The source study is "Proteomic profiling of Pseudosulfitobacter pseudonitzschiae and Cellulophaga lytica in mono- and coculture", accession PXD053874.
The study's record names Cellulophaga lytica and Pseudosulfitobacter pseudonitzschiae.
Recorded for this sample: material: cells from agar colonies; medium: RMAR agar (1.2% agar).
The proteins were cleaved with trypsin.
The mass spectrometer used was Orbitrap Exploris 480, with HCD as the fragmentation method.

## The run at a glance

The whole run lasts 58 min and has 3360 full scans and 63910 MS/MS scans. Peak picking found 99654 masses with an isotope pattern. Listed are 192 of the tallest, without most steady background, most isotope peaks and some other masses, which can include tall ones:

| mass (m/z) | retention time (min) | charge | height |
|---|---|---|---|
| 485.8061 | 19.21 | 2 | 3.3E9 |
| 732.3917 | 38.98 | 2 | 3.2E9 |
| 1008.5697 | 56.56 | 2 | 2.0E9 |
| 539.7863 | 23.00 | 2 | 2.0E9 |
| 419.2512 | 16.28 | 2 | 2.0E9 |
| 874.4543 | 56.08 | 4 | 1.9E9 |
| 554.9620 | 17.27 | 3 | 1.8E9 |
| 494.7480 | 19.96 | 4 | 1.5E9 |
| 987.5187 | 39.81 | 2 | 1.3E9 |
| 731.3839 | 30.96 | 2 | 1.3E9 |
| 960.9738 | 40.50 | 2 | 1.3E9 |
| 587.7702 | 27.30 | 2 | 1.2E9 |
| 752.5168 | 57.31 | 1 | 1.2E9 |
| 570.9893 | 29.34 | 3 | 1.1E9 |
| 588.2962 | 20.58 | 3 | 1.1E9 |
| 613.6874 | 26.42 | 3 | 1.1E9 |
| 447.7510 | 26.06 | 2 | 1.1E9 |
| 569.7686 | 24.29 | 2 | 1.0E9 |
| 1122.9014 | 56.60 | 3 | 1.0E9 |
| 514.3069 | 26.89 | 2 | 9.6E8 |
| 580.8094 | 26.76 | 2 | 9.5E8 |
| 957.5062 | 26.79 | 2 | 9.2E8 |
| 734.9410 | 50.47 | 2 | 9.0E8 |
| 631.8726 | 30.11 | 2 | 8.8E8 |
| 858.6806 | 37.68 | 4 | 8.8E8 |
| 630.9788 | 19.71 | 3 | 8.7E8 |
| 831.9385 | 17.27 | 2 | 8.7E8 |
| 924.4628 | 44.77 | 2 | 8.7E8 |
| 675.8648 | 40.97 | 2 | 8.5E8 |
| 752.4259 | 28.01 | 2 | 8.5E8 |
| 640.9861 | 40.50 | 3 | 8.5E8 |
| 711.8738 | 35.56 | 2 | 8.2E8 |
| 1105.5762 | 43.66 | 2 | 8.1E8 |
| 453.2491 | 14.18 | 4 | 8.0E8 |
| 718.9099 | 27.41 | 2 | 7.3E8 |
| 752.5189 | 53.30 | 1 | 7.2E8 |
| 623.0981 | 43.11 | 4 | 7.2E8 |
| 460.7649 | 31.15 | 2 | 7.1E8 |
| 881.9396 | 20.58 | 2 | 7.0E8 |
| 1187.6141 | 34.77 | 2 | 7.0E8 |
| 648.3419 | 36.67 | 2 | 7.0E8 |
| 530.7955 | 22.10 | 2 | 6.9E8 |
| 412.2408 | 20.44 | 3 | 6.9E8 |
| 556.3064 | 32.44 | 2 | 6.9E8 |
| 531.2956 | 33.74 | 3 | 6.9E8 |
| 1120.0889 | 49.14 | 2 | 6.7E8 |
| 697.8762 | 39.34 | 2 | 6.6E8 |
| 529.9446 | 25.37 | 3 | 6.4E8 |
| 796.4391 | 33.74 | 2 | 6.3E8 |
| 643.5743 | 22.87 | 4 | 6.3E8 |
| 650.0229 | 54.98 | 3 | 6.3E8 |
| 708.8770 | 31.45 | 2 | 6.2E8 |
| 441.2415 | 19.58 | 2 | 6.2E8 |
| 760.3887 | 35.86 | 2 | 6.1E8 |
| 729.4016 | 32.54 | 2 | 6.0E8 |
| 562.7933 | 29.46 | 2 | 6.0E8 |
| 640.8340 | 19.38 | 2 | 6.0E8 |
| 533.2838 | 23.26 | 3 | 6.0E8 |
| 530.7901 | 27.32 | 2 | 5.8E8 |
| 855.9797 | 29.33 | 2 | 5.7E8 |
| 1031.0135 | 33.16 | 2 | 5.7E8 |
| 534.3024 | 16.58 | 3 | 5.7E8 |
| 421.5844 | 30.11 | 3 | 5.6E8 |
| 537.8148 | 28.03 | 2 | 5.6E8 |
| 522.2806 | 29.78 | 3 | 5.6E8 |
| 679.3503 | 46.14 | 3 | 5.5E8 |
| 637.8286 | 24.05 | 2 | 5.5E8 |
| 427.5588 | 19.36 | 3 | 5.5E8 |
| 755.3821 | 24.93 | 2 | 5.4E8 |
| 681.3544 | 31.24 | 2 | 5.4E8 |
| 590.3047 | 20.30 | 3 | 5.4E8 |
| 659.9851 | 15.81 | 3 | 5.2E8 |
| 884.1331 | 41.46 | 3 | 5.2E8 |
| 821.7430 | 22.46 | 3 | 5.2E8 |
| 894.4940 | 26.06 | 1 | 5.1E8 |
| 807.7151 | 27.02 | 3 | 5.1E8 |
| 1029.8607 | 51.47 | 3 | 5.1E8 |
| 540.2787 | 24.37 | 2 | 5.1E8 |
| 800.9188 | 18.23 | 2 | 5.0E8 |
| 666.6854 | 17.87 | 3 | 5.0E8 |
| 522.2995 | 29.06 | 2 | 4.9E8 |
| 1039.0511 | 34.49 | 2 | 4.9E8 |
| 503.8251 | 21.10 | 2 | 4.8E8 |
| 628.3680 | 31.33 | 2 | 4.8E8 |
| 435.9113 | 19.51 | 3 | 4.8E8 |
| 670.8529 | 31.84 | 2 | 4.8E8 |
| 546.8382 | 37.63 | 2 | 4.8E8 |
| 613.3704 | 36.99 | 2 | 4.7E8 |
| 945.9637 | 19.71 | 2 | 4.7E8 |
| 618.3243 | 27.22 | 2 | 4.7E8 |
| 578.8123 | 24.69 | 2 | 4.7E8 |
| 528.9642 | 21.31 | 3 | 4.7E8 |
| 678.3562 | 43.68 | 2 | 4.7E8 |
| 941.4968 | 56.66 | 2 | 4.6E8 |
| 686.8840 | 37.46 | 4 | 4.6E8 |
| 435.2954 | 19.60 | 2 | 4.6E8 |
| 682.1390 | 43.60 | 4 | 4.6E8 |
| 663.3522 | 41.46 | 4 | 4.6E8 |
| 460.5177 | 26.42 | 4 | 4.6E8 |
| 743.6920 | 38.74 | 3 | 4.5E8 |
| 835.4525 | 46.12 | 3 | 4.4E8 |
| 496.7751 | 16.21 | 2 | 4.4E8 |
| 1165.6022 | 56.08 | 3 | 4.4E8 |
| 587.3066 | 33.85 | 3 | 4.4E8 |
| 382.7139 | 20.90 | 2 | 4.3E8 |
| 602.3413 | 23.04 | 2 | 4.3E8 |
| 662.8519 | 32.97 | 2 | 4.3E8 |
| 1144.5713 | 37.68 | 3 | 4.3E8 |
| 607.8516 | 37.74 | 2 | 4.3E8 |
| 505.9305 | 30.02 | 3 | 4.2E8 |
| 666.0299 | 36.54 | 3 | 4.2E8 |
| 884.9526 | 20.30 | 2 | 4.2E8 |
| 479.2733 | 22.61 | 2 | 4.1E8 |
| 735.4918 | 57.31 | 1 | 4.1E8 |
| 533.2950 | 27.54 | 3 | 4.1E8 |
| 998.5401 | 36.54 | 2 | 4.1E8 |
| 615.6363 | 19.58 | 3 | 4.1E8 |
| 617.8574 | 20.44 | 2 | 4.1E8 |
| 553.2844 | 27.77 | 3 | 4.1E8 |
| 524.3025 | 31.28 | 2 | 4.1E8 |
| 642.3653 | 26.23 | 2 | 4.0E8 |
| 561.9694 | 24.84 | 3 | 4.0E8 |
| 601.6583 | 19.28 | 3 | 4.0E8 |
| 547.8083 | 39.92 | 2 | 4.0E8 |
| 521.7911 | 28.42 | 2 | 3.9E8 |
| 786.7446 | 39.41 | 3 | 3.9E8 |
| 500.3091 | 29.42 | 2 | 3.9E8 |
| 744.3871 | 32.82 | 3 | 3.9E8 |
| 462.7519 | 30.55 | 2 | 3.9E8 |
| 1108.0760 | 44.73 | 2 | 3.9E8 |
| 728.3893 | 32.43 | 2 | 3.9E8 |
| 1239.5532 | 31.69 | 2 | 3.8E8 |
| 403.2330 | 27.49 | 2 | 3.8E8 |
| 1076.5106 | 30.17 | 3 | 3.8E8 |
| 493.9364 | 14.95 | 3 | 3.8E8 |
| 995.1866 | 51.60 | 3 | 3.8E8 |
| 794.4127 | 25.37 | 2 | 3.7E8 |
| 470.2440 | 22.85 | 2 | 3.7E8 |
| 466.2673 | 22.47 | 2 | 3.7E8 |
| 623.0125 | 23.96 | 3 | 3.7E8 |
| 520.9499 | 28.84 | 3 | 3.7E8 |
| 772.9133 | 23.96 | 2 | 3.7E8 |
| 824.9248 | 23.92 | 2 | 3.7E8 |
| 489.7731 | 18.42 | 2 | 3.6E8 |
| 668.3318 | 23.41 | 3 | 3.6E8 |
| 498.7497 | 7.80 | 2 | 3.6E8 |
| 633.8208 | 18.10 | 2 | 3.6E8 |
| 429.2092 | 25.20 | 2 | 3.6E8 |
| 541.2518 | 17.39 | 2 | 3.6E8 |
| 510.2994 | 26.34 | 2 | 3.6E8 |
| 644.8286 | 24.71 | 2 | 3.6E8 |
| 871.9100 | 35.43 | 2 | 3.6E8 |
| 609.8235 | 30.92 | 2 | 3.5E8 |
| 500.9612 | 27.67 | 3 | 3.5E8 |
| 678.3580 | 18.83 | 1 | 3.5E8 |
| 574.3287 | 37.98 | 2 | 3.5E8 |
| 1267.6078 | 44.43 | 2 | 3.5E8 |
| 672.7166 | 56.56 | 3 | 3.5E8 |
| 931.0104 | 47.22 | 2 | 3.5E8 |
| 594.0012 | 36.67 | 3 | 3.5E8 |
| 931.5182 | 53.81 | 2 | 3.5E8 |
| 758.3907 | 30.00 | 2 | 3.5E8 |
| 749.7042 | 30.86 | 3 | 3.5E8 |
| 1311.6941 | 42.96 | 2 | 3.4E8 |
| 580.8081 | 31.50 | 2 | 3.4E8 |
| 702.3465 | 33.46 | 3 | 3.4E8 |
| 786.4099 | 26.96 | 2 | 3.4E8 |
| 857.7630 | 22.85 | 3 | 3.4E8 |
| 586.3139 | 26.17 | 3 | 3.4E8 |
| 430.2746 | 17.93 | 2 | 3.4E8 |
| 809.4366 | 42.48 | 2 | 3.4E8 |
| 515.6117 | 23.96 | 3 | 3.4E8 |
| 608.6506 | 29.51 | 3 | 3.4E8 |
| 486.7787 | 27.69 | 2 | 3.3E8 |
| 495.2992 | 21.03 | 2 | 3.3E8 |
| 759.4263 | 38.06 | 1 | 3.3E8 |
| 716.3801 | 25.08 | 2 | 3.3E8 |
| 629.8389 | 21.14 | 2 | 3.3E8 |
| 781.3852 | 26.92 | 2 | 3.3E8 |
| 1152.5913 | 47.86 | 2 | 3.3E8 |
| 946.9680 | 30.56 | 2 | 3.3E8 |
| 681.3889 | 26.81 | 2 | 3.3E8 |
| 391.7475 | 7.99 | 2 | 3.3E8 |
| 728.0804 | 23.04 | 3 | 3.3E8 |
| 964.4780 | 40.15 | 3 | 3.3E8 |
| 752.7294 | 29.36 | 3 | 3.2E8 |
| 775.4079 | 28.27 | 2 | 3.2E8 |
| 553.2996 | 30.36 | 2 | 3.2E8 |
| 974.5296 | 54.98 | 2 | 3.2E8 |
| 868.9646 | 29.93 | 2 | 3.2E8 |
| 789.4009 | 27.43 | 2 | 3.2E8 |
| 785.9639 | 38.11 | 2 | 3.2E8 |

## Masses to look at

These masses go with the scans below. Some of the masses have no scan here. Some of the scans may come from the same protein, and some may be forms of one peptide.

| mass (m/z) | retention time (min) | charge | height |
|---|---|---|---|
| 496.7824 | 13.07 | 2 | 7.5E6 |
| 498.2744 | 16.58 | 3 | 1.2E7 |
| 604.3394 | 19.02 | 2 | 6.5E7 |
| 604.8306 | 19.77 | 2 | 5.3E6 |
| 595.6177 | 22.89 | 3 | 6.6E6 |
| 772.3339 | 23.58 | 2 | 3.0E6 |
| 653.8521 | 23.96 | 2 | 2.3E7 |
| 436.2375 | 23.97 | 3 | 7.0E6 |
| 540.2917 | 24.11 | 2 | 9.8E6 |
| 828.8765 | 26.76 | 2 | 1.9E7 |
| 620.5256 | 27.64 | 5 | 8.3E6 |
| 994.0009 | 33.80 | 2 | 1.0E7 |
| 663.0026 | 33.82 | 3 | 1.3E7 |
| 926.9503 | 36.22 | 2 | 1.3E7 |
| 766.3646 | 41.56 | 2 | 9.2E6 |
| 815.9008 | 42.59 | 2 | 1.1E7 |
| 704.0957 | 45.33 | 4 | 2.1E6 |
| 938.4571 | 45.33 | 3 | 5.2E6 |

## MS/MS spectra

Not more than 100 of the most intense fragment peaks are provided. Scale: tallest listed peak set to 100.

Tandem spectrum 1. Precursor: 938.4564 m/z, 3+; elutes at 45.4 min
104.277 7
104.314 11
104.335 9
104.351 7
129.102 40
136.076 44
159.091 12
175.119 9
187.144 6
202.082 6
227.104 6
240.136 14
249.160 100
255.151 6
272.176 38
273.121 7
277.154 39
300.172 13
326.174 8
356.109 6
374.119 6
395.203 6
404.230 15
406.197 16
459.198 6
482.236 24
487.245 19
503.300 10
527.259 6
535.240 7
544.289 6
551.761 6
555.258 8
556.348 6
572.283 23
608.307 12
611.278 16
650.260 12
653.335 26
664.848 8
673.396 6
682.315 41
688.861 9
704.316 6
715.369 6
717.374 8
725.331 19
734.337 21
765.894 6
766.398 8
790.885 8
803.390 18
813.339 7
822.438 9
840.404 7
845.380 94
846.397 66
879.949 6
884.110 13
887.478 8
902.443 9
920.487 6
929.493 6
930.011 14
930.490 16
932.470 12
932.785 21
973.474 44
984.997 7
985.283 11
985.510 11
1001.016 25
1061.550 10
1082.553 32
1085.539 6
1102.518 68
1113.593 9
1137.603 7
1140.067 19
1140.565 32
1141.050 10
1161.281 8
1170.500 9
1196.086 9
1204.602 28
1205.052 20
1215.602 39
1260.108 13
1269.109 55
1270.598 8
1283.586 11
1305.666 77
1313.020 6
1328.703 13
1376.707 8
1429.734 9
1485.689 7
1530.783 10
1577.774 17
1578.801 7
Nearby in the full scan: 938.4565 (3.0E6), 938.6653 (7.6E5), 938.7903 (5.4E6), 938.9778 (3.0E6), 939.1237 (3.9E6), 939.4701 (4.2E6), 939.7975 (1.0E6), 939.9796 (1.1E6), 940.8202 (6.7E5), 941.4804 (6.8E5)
Assignment: YIEEDYKNDLTTLIEKYAESGYR (0.99)
Ion assignments: 175.119: y1 | 395.203: y3 | 482.236: y4 | 611.278: y5 | 682.315: y6 | 845.380: y7 | 973.474: y8 | 487.245: y8++ | 1102.518: y9 | 551.761: y9++ | 1215.602: y10 | 608.307: y10++ | 1328.703: y11 | 664.848: y11++ | 1429.734: y12 | 715.369: y12++ | 1530.783: y13 | 765.894: y13++ | 822.438: y14++ | 879.949: y15++ | 1001.016: y17++ | 1082.553: y18++ | 1140.067: y19++ | 803.390: y20+++ | 1269.109: y21++ | 277.154: b2 | 406.197: b3 | 535.240: b4 | 650.260: b5 | 813.339: b6 | 1170.500: b9 | 1283.586: b10 | 1485.689: b12 | 984.997: b16++ | 1196.086: y20-NH3++ | 1260.108: y21-H2O++ | 734.337: b12-H2O++ | 790.885: b13-H2O++ | 249.160: a2 | 932.785: parent-NH3+++ | 356.109: internal EED-H2O | 374.119: internal EED | 136.076: imm Y | 766.398: y13++ iso1 | 1140.565: y19++ iso1

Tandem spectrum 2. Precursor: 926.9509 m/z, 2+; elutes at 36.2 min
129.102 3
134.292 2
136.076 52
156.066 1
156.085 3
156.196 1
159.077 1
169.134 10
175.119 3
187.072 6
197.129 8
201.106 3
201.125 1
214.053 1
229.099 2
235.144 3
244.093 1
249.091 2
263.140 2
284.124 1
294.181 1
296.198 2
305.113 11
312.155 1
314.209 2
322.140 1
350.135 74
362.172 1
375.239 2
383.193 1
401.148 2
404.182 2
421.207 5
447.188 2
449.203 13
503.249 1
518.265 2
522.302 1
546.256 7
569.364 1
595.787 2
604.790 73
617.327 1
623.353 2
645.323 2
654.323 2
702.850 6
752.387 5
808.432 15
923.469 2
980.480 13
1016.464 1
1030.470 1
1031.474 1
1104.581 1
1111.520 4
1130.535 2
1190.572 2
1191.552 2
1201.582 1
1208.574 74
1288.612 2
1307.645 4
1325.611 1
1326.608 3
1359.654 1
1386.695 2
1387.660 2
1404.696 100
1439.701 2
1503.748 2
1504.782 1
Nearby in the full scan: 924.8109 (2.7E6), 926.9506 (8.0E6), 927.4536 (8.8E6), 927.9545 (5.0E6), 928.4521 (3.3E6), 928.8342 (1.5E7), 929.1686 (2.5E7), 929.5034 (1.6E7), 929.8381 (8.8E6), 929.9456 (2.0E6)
Assignment: DAYVPVPMGDGQTFSIR (0.99)
Ion assignments: 175.119: y1 | 375.239: y3 | 522.302: y4 | 623.353: y5 | 808.432: y7 | 923.469: y8 | 980.480: y9 | 1111.520: y10 | 1208.574: y11 | 604.790: y11++ | 1307.645: y12 | 654.323: y12++ | 1404.696: y13 | 702.850: y13++ | 1503.748: y14 | 752.387: y14++ | 187.072: b2 | 350.135: b3 | 449.203: b4 | 546.256: b5 | 645.323: b6 | 1190.572: y11-H2O | 1191.552: y11-NH3 | 595.787: y11-H2O++ | 1386.695: y13-H2O | 1387.660: y13-NH3 | 159.077: a2 | 322.140: a3 | 421.207: a4 | 518.265: a5 | 617.327: a6 | 169.134: internal VP-CO | 197.129: internal VP | 201.106: internal PM-CO | 201.125: internal SI | 229.099: internal PM | 235.144: internal YV-CO | 263.140: internal YV | 294.181: internal PVP | 296.198: internal VPV | 401.148: internal PMGD | 136.076: imm Y

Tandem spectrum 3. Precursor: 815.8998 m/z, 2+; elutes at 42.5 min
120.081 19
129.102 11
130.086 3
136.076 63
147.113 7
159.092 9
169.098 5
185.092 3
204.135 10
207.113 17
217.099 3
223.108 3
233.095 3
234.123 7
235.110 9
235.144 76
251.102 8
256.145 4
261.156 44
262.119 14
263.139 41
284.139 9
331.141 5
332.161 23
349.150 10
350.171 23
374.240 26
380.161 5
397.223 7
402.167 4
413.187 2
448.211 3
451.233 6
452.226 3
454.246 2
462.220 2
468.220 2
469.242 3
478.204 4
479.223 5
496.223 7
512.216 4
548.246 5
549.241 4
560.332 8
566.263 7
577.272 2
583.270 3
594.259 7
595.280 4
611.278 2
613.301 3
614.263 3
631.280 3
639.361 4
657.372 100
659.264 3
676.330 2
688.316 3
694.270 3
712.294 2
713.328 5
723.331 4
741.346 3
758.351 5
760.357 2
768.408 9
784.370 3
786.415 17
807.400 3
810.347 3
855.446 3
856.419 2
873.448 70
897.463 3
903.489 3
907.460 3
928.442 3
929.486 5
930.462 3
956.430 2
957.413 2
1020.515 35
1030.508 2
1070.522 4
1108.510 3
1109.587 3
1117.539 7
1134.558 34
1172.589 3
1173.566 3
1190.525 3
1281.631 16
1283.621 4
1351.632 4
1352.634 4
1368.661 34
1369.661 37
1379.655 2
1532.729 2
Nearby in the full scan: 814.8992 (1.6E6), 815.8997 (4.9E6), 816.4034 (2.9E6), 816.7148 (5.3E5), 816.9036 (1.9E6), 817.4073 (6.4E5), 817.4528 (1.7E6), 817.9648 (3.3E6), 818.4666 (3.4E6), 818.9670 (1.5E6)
Assignment: VYSFNFSEPWLGGK (0.99)
Ion assignments: 147.113: y1 | 204.135: y2 | 261.156: y3 | 374.240: y4 | 657.372: y6 | 786.415: y7 | 873.448: y8 | 1020.515: y9 | 1134.558: y10 | 1281.631: y11 | 1368.661: y12 | 263.139: b2 | 350.171: b3 | 611.278: b5 | 758.351: b6 | 129.102: y1-H2O | 130.086: y1-NH3 | 768.408: y7-H2O | 856.419: y8-NH3 | 1117.539: y10-NH3 | 1351.632: y12-NH3 | 332.161: b3-H2O | 594.259: b5-NH3 | 1352.634: b11-H2O | 235.144: a2 | 207.113: internal SF-CO | 217.099: internal SF-H2O | 223.108: internal YS-CO | 234.123: internal FN-CO | 235.110: internal SF | 251.102: internal YS | 256.145: internal PW-CO | 262.119: internal FN | 284.139: internal PW | 331.141: internal SFN-H2O | 349.150: internal SFN | 397.223: internal PWL | 454.246: internal PWLG | 496.223: internal SFNF | 512.216: internal YSFN | 120.081: imm F | 136.076: imm Y | 159.092: imm W | 1369.661: y12 iso1

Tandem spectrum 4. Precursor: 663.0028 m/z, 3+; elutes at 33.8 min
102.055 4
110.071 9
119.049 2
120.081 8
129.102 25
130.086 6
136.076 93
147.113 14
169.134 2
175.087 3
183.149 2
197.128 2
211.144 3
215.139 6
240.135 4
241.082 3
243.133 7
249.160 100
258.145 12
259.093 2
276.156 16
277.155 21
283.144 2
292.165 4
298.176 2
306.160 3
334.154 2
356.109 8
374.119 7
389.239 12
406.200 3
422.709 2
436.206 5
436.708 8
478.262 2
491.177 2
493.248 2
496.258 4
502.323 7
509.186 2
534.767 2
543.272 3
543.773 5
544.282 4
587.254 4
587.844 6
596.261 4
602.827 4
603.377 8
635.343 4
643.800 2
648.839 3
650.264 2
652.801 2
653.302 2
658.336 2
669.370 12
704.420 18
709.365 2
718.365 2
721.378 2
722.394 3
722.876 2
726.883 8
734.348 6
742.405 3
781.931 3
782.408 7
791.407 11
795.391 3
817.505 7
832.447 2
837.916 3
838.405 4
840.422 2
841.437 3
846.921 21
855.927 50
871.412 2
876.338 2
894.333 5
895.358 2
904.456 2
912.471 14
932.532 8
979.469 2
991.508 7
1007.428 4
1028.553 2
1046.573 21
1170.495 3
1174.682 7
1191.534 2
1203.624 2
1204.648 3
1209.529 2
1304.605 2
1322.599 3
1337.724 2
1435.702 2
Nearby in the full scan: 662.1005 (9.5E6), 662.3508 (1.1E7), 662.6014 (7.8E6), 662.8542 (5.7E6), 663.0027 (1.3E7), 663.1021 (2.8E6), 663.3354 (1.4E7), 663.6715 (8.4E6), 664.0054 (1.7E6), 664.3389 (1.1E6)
Against scan 1, this peptide measures about 826.36 Da lighter. Recurring here: scan 1's b2, b3, b5 and b9. Shifted by that mass: that scan's y8 to 147.113 (y1 here), y9 to 276.156 (y2 here), y10 to 389.239 (y3 here), y12 to 603.377 (y5 here), y13 to 704.420 (y6 here).
Assignment: YIEEDYKNDLTTLIEK (0.99)
Ion assignments: 147.113: y1 | 276.156: y2 | 389.239: y3 | 502.323: y4 | 603.377: y5 | 704.420: y6 | 817.505: y7 | 932.532: y8 | 1046.573: y9 | 1174.682: y10 | 587.844: y10++ | 1337.724: y11 | 669.370: y11++ | 726.883: y12++ | 791.407: y13++ | 855.927: y14++ | 912.471: y15++ | 277.155: b2 | 406.200: b3 | 650.264: b5 | 1170.495: b9 | 129.102: y1-H2O | 130.086: y1-NH3 | 258.145: y2-H2O | 1028.553: y9-H2O | 718.365: y12-NH3++ | 782.408: y13-H2O++ | 846.921: y14-H2O++ | 249.160: a2 | 197.128: internal LT-H2O | 215.139: internal LT | 241.082: internal EE-H2O | 243.133: internal IE | 259.093: internal EE | 292.165: internal YK | 356.109: internal EED-H2O | 374.119: internal EED | 102.055: imm E | 136.076: imm Y

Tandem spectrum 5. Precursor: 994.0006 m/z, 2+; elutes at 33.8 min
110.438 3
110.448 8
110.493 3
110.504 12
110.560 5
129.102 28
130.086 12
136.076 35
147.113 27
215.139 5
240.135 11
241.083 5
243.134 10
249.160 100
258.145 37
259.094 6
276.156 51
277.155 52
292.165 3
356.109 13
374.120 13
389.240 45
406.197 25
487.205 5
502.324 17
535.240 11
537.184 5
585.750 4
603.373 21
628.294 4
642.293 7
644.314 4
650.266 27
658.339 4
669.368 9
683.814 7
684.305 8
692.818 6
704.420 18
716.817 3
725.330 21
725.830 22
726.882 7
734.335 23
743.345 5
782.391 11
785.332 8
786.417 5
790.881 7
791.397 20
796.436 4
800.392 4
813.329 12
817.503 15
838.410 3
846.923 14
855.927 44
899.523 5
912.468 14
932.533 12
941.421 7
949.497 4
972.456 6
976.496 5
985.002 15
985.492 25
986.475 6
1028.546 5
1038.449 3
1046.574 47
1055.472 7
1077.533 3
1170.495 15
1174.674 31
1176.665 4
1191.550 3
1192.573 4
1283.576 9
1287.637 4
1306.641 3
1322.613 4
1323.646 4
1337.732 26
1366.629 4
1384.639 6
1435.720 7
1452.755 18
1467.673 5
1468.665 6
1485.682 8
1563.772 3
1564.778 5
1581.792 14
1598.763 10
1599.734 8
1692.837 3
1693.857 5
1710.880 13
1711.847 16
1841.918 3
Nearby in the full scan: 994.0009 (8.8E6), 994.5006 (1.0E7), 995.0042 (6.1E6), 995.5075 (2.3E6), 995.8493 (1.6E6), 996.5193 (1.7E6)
The same neutral mass as scan 4, at another charge and at about the same time. The peaks in common include scan 4's y9, y10, y11, y11++, y12++, y13++, y14++ and y15++.
Assignment: YIEEDYKNDLTTLIEK (0.99)
Ion assignments: 147.113: y1 | 276.156: y2 | 389.240: y3 | 502.324: y4 | 603.373: y5 | 704.420: y6 | 817.503: y7 | 932.533: y8 | 1046.574: y9 | 1174.674: y10 | 1337.732: y11 | 669.368: y11++ | 1452.755: y12 | 726.882: y12++ | 1581.792: y13 | 791.397: y13++ | 855.927: y14++ | 912.468: y15++ | 277.155: b2 | 406.197: b3 | 535.240: b4 | 650.266: b5 | 813.329: b6 | 941.421: b7 | 1055.472: b8 | 1170.495: b9 | 585.750: b9++ | 1283.576: b10 | 642.293: b10++ | 1384.639: b11 | 692.818: b11++ | 1485.682: b12 | 743.345: b12++ | 1598.763: b13 | 1711.847: b14 | 129.102: y1-H2O | 130.086: y1-NH3 | 258.145: y2-H2O | 1435.720: y12-NH3 | 1563.772: y13-H2O | 1564.778: y13-NH3 | 782.391: y13-H2O++ | 1692.837: y14-H2O | 846.923: y14-H2O++ | 1038.449: b8-NH3 | 1366.629: b11-H2O | 683.814: b11-H2O++ | 684.305: b11-NH3++ | 1467.673: b12-H2O | 1468.665: b12-NH3 | 734.335: b12-H2O++ | 790.881: b13-H2O++ | 249.160: a2 | 785.332: a6 | 985.002: parent-H2O++ | 985.492: parent-NH3++ | 215.139: internal LT | 241.083: internal EE-H2O | 243.134: internal IE | 259.094: internal EE | 292.165: internal YK | 356.109: internal EED-H2O | 374.120: internal EED | 487.205: internal IEED | 537.184: internal EEDY | 136.076: imm Y

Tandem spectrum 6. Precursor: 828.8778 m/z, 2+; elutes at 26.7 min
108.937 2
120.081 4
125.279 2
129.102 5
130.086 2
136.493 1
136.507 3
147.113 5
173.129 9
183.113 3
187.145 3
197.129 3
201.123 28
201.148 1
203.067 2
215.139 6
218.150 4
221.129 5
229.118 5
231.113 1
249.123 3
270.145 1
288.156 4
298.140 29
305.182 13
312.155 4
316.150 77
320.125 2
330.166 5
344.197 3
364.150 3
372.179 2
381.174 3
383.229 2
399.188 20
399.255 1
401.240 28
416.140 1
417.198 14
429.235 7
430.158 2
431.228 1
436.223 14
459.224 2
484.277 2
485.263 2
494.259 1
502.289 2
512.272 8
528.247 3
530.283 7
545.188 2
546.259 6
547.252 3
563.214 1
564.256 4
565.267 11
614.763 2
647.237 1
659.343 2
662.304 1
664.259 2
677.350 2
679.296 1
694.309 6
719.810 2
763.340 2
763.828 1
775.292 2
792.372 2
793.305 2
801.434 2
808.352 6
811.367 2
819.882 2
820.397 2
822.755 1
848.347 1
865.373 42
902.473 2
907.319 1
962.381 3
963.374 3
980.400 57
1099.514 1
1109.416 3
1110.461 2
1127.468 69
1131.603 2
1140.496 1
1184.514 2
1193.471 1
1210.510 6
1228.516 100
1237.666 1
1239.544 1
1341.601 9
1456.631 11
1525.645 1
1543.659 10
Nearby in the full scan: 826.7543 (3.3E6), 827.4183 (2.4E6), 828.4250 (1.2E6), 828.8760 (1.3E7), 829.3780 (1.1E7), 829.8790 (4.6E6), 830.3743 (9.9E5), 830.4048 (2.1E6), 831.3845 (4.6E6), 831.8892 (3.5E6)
Assignment: ISDITFDGNEEMSAK (0.99)
Ion assignments: 147.113: y1 | 218.150: y2 | 305.182: y3 | 436.223: y4 | 565.267: y5 | 694.309: y6 | 808.352: y7 | 865.373: y8 | 980.400: y9 | 1127.468: y10 | 1228.516: y11 | 614.763: y11++ | 1341.601: y12 | 1456.631: y13 | 1543.659: y14 | 201.123: b2 | 316.150: b3 | 429.235: b4 | 530.283: b5 | 677.350: b6 | 792.372: b7 | 129.102: y1-H2O | 130.086: y1-NH3 | 547.252: y5-H2O | 848.347: y8-NH3 | 962.381: y9-H2O | 963.374: y9-NH3 | 1210.510: y11-H2O | 662.304: y12-H2O++ | 719.810: y13-H2O++ | 1525.645: y14-H2O | 183.113: b2-H2O | 298.140: b3-H2O | 512.272: b5-H2O | 659.343: b6-H2O | 173.129: a2 | 288.156: a3 | 401.240: a4 | 502.289: a5 | 187.145: internal IT-CO | 197.129: internal IT-H2O | 203.067: internal SD | 215.139: internal IT | 221.129: internal TF-CO | 229.118: internal DI | 231.113: internal TF-H2O | 249.123: internal TF | 312.155: internal DIT-H2O | 320.125: internal FDG | 330.166: internal DIT | 364.150: internal TFD | 416.140: internal DGNE | 417.198: internal SDIT | 430.158: internal GNEE | 120.081: imm F

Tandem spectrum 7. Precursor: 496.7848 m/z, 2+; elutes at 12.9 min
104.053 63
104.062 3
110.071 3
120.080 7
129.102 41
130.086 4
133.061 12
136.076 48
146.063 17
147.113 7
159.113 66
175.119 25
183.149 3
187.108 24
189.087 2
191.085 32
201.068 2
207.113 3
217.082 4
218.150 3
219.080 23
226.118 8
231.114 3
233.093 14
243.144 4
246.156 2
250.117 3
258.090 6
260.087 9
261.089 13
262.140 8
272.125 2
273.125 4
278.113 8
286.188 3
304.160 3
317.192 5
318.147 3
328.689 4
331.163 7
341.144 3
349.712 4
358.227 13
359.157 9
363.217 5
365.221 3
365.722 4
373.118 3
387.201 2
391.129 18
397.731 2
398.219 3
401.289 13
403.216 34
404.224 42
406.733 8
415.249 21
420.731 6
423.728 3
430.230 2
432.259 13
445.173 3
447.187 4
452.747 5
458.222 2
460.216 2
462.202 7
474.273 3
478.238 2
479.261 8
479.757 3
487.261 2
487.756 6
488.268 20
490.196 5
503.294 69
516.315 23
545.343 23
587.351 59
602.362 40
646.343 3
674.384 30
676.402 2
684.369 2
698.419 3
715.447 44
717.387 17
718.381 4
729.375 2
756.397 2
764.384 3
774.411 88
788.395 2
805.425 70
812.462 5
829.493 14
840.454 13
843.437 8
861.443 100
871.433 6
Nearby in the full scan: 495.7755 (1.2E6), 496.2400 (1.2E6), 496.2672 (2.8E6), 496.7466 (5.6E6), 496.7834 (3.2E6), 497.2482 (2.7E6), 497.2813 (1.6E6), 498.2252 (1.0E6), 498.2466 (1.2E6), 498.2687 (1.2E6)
Assignment: YNKADIIR (0.90)
Ion assignments: 175.119: y1 | 401.289: y3 | 516.315: y4 | 587.351: y5 | 715.447: y6 | 358.227: y6++ | 829.493: y7 | 415.249: y7++ | 278.113: b2 | 698.419: y6-NH3 | 349.712: y6-NH3++ | 812.462: y7-NH3 | 406.733: y7-NH3++ | 261.089: b2-NH3 | 460.216: b4-NH3 | 250.117: a2 | 488.268: parent-NH3++ | 136.076: imm Y
Apparently also in the isolation window: MSGDVVSAAR (2+), giving 219.080: b2 | 246.156: y2 | 317.192: y3 | 391.129: b4 | 404.224: y4 | 490.196: b5 | 503.294: y5 | 602.362: y6 | 717.387: y7 | 774.411: y8 | 861.443: y9

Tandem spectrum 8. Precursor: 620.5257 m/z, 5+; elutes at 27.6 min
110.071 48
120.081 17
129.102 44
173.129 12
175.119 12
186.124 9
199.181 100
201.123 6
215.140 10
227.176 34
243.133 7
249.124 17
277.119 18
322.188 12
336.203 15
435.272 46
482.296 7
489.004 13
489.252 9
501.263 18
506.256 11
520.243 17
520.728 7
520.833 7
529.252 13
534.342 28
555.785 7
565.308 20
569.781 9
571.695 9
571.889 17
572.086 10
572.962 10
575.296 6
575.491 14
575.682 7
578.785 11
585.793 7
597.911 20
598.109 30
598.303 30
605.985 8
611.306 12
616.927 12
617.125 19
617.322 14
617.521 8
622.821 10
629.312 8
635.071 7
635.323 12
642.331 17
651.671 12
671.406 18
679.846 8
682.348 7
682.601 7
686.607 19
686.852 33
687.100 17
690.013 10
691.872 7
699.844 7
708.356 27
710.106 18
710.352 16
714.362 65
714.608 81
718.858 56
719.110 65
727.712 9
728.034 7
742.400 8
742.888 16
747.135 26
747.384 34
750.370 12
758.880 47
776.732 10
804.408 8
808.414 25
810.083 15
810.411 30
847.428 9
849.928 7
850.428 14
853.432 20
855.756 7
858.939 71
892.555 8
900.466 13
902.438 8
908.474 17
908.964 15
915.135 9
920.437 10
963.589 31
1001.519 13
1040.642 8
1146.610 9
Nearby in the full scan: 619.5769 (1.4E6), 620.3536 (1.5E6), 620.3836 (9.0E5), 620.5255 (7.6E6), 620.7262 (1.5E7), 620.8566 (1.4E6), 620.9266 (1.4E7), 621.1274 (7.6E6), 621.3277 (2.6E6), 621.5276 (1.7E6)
Assignment: IIEGKETFLDHVTVTGNDKTNDHVIFR (0.99)
Ion assignments: 175.119: y1 | 322.188: y2 | 435.272: y3 | 534.342: y4 | 671.406: y5 | 336.203: y5++ | 900.466: y7 | 1001.519: y8 | 501.263: y8++ | 565.308: y9++ | 622.821: y10++ | 679.846: y11++ | 708.356: y12++ | 758.880: y13++ | 506.256: y13+++ | 808.414: y14++ | 858.939: y15++ | 572.962: y15+++ | 908.474: y16++ | 605.985: y16+++ | 651.671: y17+++ | 690.013: y18+++ | 727.712: y19+++ | 776.732: y20+++ | 810.411: y21+++ | 853.432: y22+++ | 915.135: y24+++ | 575.296: y25^5 | 597.911: y26^5 | 227.176: b2 | 1146.610: b10 | 642.331: b11++ | 691.872: b12++ | 742.400: b13++ | 855.756: b23+++ | 699.844: y12-NH3++ | 750.370: y13-NH3++ | 849.928: y15-H2O++ | 850.428: y15-NH3++ | 199.181: a2 | 616.927: parent-H2O^5 | 617.125: parent-NH3^5 | 173.129: internal VT-CO | 186.124: internal GK | 201.123: internal VT | 215.140: internal IE-CO | 243.133: internal IE | 249.124: internal TF | 110.071: imm H | 120.081: imm F | 575.491: y25^5 iso1 | 598.109: y26^5 iso1 | 617.322: parent-NH3^5 iso1 | 617.521: parent-NH3^5 iso2

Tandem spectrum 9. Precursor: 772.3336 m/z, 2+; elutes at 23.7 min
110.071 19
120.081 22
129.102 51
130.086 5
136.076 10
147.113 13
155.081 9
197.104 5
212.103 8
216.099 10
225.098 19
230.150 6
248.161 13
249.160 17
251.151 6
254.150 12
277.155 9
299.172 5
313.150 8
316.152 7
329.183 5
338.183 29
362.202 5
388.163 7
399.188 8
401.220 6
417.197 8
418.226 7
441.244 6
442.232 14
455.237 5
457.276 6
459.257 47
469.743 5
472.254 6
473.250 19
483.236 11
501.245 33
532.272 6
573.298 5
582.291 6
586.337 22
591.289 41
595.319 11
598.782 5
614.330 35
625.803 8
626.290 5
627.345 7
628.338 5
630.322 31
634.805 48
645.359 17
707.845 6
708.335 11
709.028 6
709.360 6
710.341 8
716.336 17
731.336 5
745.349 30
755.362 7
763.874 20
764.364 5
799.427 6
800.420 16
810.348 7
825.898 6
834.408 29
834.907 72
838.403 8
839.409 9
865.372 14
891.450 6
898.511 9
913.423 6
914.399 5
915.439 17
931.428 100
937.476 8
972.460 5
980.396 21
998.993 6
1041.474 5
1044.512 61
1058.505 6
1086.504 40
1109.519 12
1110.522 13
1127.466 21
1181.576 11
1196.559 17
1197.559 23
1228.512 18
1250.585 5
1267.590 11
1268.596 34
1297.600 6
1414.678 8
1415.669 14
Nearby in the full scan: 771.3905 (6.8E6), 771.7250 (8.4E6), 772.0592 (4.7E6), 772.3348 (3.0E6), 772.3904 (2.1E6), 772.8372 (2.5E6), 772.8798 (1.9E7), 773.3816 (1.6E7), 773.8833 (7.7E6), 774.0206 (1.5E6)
Compared with scan 6, the neutral mass is about 113.09 Da lighter. Shared peaks include scan 6's y1, y8, y9, y10 and y11. Shifted by that mass: scan 6's b4 to 316.152 (b3 here), b5 to 417.197 (b4 here).
Assignment: SDITFDGNEEMSAK (0.85)
Ion assignments: 147.113: y1 | 865.372: y8 | 980.396: y9 | 1127.466: y10 | 1228.512: y11 | 316.152: b3 | 417.197: b4 | 129.102: y1-H2O | 130.086: y1-NH3 | 399.188: b4-H2O | 120.081: imm F

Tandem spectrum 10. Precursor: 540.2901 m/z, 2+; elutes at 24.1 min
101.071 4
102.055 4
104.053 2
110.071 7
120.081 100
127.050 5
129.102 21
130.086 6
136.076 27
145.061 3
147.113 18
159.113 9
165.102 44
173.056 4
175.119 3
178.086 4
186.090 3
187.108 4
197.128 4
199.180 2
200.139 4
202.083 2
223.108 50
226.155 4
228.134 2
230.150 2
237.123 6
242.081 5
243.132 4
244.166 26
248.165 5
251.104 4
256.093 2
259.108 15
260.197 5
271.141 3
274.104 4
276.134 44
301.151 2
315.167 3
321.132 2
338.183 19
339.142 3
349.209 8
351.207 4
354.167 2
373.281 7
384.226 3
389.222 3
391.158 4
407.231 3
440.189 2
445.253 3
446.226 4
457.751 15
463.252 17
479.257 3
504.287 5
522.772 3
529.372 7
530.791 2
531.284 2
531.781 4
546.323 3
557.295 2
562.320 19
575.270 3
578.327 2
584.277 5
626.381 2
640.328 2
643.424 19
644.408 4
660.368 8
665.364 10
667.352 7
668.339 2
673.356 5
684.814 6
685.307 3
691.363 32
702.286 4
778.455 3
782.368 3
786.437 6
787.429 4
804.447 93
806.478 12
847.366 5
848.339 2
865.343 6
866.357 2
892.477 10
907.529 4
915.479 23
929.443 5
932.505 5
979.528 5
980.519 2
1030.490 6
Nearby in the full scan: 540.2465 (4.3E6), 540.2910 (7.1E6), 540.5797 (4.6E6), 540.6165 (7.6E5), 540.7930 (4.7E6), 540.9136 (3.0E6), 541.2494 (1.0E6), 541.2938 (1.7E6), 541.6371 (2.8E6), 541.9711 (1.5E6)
Assignment: GDTYNGVLLK (0.90)
Ion assignments: 147.113: y1 | 260.197: y2 | 373.281: y3 | 529.372: y5 | 806.478: y7 | 907.529: y8 | 173.056: b2 | 274.104: b3 | 129.102: y1-H2O | 130.086: y1-NH3 | 256.093: b3-H2O | 145.061: a2 | 531.284: parent-H2O++ | 531.781: parent-NH3++ | 136.076: imm Y
Apparently also in the isolation window: SYSNHTFDYPYPK (3+), giving 244.166: y2 | 251.104: b2 | 407.231: y3 | 782.368: y6 | 929.443: y7 | 1030.490: y8

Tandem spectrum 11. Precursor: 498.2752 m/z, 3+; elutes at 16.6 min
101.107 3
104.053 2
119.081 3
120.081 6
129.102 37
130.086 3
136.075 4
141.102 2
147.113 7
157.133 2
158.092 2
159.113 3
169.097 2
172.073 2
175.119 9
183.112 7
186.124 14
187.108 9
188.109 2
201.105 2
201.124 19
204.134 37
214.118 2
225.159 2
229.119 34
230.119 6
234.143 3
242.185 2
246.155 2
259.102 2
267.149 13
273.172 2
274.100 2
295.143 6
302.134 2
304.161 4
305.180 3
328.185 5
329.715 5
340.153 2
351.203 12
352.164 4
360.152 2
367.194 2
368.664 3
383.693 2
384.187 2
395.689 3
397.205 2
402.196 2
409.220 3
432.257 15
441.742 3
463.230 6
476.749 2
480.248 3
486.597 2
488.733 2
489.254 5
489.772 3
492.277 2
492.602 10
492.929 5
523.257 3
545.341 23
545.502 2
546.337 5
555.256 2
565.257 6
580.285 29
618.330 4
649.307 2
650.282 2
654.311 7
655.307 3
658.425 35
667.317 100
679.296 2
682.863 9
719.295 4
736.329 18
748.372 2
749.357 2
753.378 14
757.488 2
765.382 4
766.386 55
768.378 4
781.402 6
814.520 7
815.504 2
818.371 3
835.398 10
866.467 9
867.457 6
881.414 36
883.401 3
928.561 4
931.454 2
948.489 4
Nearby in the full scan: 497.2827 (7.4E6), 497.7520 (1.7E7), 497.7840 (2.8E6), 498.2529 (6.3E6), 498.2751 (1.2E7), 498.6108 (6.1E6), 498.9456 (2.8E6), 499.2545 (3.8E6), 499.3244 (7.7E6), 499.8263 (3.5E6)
Assignment: KGDTYNGVLLKER (0.99)
Ion assignments: 175.119: y1 | 304.161: y2 | 432.257: y3 | 545.341: y4 | 273.172: y4++ | 658.425: y5 | 329.715: y5++ | 757.488: y6 | 814.520: y7 | 928.561: y8 | 682.863: y12++ | 186.124: b2 | 402.196: b4 | 565.257: b5 | 679.296: b6 | 340.153: b6++ | 736.329: b7 | 368.664: b7++ | 835.398: b8 | 948.489: b9 | 158.092: y1-NH3 | 169.097: b2-NH3 | 384.187: b4-H2O | 719.295: b7-NH3 | 360.152: b7-NH3++ | 818.371: b8-NH3 | 931.454: b9-NH3 | 101.107: a1 | 492.277: parent-H2O+++ | 492.602: parent-NH3+++ | 136.075: imm Y

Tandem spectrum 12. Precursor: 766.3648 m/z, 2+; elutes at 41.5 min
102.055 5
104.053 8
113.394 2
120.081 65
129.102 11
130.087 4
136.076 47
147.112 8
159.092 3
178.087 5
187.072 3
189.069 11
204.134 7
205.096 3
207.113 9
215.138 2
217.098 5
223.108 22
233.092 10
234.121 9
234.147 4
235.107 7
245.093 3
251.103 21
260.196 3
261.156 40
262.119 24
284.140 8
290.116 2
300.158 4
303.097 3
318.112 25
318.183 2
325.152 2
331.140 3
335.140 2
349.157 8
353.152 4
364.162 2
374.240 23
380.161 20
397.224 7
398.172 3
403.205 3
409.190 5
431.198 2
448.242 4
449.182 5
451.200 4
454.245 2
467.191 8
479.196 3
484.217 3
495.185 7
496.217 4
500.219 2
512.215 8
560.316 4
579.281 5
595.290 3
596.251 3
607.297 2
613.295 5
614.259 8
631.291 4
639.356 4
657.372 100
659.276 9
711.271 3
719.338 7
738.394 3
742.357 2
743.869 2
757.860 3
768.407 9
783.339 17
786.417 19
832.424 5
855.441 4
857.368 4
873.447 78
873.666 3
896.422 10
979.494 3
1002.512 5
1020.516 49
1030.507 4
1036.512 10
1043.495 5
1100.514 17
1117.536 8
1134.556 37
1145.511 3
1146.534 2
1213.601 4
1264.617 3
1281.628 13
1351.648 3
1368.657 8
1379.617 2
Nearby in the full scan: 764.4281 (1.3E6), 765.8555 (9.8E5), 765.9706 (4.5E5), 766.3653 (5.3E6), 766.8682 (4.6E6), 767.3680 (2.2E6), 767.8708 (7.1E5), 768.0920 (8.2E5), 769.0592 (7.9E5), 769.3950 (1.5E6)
Relative to scan 3, this peptide measures about 99.07 Da lighter. The peaks in common include scan 3's y4, y6, y7, y8, y9, y10, y11 and y12. Shifted by that mass: that scan's b3 to 251.103 (b2 here), b5 to 512.215 (b4 here), b6 to 659.276 (b5 here).
Assignment: YSFNFSEPWLGGK (0.99)
Ion assignments: 147.112: y1 | 204.134: y2 | 261.156: y3 | 374.240: y4 | 560.316: y5 | 657.372: y6 | 786.417: y7 | 873.447: y8 | 1020.516: y9 | 1134.556: y10 | 1281.628: y11 | 1368.657: y12 | 251.103: b2 | 398.172: b3 | 512.215: b4 | 659.276: b5 | 129.102: y1-H2O | 130.087: y1-NH3 | 768.407: y7-H2O | 855.441: y8-H2O | 1002.512: y9-H2O | 1117.536: y10-NH3 | 233.092: b2-H2O | 380.161: b3-H2O | 495.185: b4-NH3 | 223.108: a2 | 484.217: a4 | 631.291: a5 | 207.113: internal SF-CO | 217.098: internal SF-H2O | 235.107: internal SF | 262.119: internal FN | 284.140: internal PW | 397.224: internal PWL | 409.190: internal FNF | 454.245: internal PWLG | 496.217: internal SFNF | 102.055: imm E | 120.081: imm F | 136.076: imm Y | 159.092: imm W

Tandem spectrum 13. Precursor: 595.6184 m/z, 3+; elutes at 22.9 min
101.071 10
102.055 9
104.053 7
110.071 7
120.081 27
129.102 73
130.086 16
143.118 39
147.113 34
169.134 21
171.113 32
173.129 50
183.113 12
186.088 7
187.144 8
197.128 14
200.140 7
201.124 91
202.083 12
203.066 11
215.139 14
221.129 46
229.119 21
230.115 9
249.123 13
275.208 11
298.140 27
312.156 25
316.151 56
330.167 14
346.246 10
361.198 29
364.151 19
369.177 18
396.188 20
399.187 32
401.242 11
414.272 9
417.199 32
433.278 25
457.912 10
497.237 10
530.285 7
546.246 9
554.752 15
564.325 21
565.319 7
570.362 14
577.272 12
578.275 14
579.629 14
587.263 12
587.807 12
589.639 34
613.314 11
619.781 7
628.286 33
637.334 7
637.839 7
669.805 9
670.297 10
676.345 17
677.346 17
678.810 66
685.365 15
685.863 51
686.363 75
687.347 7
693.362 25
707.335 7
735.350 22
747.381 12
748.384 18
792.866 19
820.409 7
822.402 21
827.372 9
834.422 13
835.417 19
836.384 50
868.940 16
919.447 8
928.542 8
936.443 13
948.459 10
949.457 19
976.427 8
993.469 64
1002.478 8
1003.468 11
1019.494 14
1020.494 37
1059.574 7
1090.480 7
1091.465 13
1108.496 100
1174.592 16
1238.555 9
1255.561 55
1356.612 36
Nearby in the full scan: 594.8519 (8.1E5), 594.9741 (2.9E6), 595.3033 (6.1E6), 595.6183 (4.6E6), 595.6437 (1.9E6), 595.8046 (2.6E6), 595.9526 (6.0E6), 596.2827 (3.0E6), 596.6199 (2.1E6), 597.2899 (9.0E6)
Relative to scan 6, the neutral mass is about 128.09 Da heavier. The peaks in common include scan 6's b2, b3, b5, b6 and y1. Shifted by that mass: that scan's y2 to 346.246 (y3 here), y3 to 433.278 (y4 here), y5 to 693.362 (y6 here), y6 to 822.402 (y7 here), y7 to 936.443 (y8 here).
Assignment: ISDITFDGNEEMSAKK (0.99)
Ion assignments: 147.113: y1 | 275.208: y2 | 346.246: y3 | 433.278: y4 | 693.362: y6 | 822.402: y7 | 936.443: y8 | 993.469: y9 | 497.237: y9++ | 1108.496: y10 | 554.752: y10++ | 1255.561: y11 | 628.286: y11++ | 1356.612: y12 | 678.810: y12++ | 735.350: y13++ | 792.866: y14++ | 836.384: y15++ | 201.124: b2 | 316.151: b3 | 530.285: b5 | 677.346: b6 | 129.102: y1-H2O | 130.086: y1-NH3 | 1090.480: y10-H2O | 1091.465: y10-NH3 | 669.805: y12-H2O++ | 670.297: y12-NH3++ | 827.372: y15-H2O++ | 183.113: b2-H2O | 298.140: b3-H2O | 173.129: a2 | 187.144: internal IT-CO | 197.128: internal IT-H2O | 200.140: internal AK | 203.066: internal SD | 215.139: internal IT | 221.129: internal TF-CO | 229.119: internal DI | 249.123: internal TF | 312.156: internal DIT-H2O | 330.167: internal DIT | 364.151: internal TFD | 417.199: internal SDIT | 102.055: imm E | 104.053: imm M | 120.081: imm F

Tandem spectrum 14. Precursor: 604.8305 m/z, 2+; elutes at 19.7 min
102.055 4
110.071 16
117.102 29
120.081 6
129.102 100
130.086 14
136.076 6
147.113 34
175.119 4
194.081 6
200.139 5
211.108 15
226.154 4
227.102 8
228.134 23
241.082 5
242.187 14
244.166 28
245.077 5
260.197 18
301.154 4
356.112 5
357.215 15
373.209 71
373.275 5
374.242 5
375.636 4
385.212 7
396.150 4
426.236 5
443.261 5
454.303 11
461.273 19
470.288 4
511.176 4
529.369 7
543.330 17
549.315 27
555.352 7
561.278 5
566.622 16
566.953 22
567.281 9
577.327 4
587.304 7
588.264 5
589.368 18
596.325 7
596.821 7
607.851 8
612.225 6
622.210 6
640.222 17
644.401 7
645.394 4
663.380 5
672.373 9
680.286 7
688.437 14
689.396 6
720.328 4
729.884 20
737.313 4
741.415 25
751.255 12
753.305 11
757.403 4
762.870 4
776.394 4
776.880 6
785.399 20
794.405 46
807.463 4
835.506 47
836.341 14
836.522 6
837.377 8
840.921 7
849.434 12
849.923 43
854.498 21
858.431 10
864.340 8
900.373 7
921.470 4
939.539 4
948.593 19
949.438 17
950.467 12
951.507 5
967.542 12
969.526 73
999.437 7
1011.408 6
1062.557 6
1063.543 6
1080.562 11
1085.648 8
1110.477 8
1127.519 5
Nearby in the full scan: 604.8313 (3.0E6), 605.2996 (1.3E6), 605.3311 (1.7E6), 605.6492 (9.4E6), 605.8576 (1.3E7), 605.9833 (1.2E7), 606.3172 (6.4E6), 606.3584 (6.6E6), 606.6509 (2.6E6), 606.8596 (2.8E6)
Relative to scan 10, this peptide measures about 129.08 Da heavier. The peaks in common include scan 10's y1, y2, y3 and y5.
Assignment: KGDTYN(deam)GVLLK (0.90)
Ion assignments: 147.113: y1 | 260.197: y2 | 373.275: y3 | 529.369: y5 | 644.401: y6 | 807.463: y7 | 1080.562: y10 | 301.154: b3 | 680.286: b6 | 737.313: b7 | 1062.557: b10 | 129.102: y1-H2O | 130.086: y1-NH3 | 242.187: y2-H2O | 1063.543: y10-NH3 | 596.325: parent-NH3++ | 136.076: imm Y

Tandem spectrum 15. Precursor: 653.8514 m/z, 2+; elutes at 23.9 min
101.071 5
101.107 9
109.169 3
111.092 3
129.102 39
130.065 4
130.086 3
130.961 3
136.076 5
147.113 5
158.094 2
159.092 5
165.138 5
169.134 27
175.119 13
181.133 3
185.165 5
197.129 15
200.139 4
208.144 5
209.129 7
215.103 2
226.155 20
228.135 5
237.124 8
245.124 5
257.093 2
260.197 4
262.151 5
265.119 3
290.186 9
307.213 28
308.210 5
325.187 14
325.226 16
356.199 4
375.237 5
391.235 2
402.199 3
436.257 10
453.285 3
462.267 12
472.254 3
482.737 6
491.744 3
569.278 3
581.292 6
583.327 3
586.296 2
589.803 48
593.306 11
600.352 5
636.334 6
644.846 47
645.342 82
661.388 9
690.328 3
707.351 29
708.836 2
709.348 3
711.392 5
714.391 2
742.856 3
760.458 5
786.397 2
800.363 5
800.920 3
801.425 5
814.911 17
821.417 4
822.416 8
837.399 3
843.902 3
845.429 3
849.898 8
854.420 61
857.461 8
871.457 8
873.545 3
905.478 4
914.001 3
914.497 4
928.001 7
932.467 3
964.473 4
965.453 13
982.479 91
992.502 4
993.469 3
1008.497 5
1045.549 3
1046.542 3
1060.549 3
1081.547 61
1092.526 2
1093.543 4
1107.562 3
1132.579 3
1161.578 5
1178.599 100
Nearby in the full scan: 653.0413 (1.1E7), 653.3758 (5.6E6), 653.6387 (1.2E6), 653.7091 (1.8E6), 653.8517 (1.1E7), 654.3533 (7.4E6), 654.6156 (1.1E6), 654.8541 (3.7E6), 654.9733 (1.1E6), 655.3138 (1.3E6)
Assignment: KPVQFNMSLSR (0.99)
Ion assignments: 175.119: y1 | 262.151: y2 | 375.237: y3 | 462.267: y4 | 593.306: y5 | 707.351: y6 | 854.420: y7 | 982.479: y8 | 491.744: y8++ | 1081.547: y9 | 1178.599: y10 | 589.803: y10++ | 226.155: b2 | 325.226: b3 | 453.285: b4 | 600.352: b5 | 714.391: b6 | 845.429: b7 | 932.467: b8 | 1045.549: b9 | 1132.579: b10 | 158.094: y1-NH3 | 245.124: y2-NH3 | 690.328: y6-NH3 | 837.399: y7-NH3 | 964.473: y8-H2O | 965.453: y8-NH3 | 482.737: y8-H2O++ | 1161.578: y10-NH3 | 581.292: y10-NH3++ | 208.144: b2-H2O | 209.129: b2-NH3 | 307.213: b3-H2O | 436.257: b4-NH3 | 583.327: b5-NH3 | 101.107: a1 | 644.846: parent-H2O++ | 645.342: parent-NH3++ | 169.134: internal PV-CO | 197.129: internal PV | 200.139: internal VQ-CO | 228.135: internal VQ | 325.187: internal PVQ | 472.254: internal PVQF | 586.296: internal PVQFN | 101.071: imm Q

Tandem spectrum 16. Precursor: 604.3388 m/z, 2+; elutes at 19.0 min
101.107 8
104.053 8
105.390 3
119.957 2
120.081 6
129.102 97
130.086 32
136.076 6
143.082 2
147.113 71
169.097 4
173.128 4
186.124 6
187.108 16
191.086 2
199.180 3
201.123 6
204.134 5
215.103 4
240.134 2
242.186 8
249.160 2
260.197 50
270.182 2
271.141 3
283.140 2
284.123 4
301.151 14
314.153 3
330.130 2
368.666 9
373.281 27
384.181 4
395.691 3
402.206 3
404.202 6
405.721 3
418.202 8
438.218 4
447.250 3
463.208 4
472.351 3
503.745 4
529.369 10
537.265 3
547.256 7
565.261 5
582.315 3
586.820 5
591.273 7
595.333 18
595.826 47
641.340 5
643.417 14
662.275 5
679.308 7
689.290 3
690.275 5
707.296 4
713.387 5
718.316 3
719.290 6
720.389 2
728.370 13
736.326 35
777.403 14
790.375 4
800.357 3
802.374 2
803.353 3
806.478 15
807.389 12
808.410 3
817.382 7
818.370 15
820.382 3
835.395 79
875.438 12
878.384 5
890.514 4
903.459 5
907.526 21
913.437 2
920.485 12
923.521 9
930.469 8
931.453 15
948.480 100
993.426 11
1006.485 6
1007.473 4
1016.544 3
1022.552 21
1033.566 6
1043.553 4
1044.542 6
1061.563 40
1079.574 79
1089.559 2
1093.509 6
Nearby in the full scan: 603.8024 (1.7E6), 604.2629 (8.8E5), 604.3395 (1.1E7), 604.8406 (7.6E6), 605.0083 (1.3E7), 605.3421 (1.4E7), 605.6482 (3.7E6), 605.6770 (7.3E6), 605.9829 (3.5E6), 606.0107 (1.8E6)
Relative to scan 14, the neutral mass is about 0.98 Da lighter. Recurring here: scan 14's b3, y1, y2, y3 and y5. Moved by the same mass: that scan's b6 to 679.308, b7 to 736.326, b10 to 1061.563, y6 to 643.417, y7 to 806.478.
Assignment: KGDTYNGVLLK (0.99)
Ion assignments: 147.113: y1 | 260.197: y2 | 373.281: y3 | 472.351: y4 | 529.369: y5 | 643.417: y6 | 806.478: y7 | 907.526: y8 | 1022.552: y9 | 1079.574: y10 | 186.124: b2 | 301.151: b3 | 565.261: b5 | 679.308: b6 | 736.326: b7 | 368.666: b7++ | 835.395: b8 | 418.202: b8++ | 948.480: b9 | 1061.563: b10 | 129.102: y1-H2O | 130.086: y1-NH3 | 242.186: y2-H2O | 169.097: b2-NH3 | 283.140: b3-H2O | 284.123: b3-NH3 | 547.256: b5-H2O | 662.275: b6-NH3 | 718.316: b7-H2O | 817.382: b8-H2O | 818.370: b8-NH3 | 930.469: b9-H2O | 931.453: b9-NH3 | 1043.553: b10-H2O | 1044.542: b10-NH3 | 101.107: a1 | 537.265: a5 | 920.485: a9 | 1033.566: a10 | 595.333: parent-H2O++ | 595.826: parent-NH3++ | 270.182: internal GVL | 271.141: internal NGV | 136.076: imm Y

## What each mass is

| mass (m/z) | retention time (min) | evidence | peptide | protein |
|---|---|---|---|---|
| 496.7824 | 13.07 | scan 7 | YNKADIIR | Outer membrane protein assembly complex, YaeT protein (F0RD67) |
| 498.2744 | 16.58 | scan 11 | KGDTYNGVLLKER | Outer membrane protein assembly complex, YaeT protein (F0RD67) |
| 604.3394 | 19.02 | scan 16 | KGDTYNGVLLK | Outer membrane protein assembly complex, YaeT protein (F0RD67) |
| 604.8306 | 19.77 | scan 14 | KGDTYN(deam)GVLLK | Outer membrane protein assembly complex, YaeT protein (F0RD67) |
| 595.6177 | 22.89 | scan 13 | ISDITFDGNEEMSAKK | Outer membrane protein assembly complex, YaeT protein (F0RD67) |
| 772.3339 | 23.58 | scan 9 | SDITFDGNEEMSAK | Outer membrane protein assembly complex, YaeT protein (F0RD67) |
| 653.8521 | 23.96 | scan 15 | KPVQFNMSLSR | Outer membrane protein assembly complex, YaeT protein (F0RD67) |
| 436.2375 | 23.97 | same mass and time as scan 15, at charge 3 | KPVQFNMSLSR | Outer membrane protein assembly complex, YaeT protein (F0RD67) |
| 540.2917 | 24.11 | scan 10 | GDTYNGVLLK | Outer membrane protein assembly complex, YaeT protein (F0RD67) |
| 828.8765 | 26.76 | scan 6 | ISDITFDGNEEMSAK | Outer membrane protein assembly complex, YaeT protein (F0RD67) |
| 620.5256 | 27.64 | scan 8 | IIEGKETFLDHVTVTGNDKTNDHVIFR | Outer membrane protein assembly complex, YaeT protein (F0RD67) |
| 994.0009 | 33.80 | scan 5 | YIEEDYKNDLTTLIEK | Outer membrane protein assembly complex, YaeT protein (F0RD67) |
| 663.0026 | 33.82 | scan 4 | YIEEDYKNDLTTLIEK | Outer membrane protein assembly complex, YaeT protein (F0RD67) |
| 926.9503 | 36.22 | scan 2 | DAYVPVPMGDGQTFSIR | Outer membrane protein assembly complex, YaeT protein (F0RD67) |
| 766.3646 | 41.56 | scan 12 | YSFNFSEPWLGGK | Outer membrane protein assembly complex, YaeT protein (F0RD67) |
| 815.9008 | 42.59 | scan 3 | VYSFNFSEPWLGGK | Outer membrane protein assembly complex, YaeT protein (F0RD67) |
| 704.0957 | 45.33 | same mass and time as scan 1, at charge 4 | YIEEDYKNDLTTLIEKYAESGYR | Outer membrane protein assembly complex, YaeT protein (F0RD67) |
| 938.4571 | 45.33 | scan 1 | YIEEDYKNDLTTLIEKYAESGYR | Outer membrane protein assembly complex, YaeT protein (F0RD67) |

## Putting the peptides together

- Scans 1, 2, 3, 4, 5, 6, 7, 8, 9, 10, 11, 12, 13, 14, 15 and 16: 14 peptides of Outer membrane protein assembly complex, YaeT protein (Celly_1946, F0RD67). These scans cover residues 205-220, 242-264, 319-331, 375-401, 411-418, 493-509 and 518-542 of its 873 residues.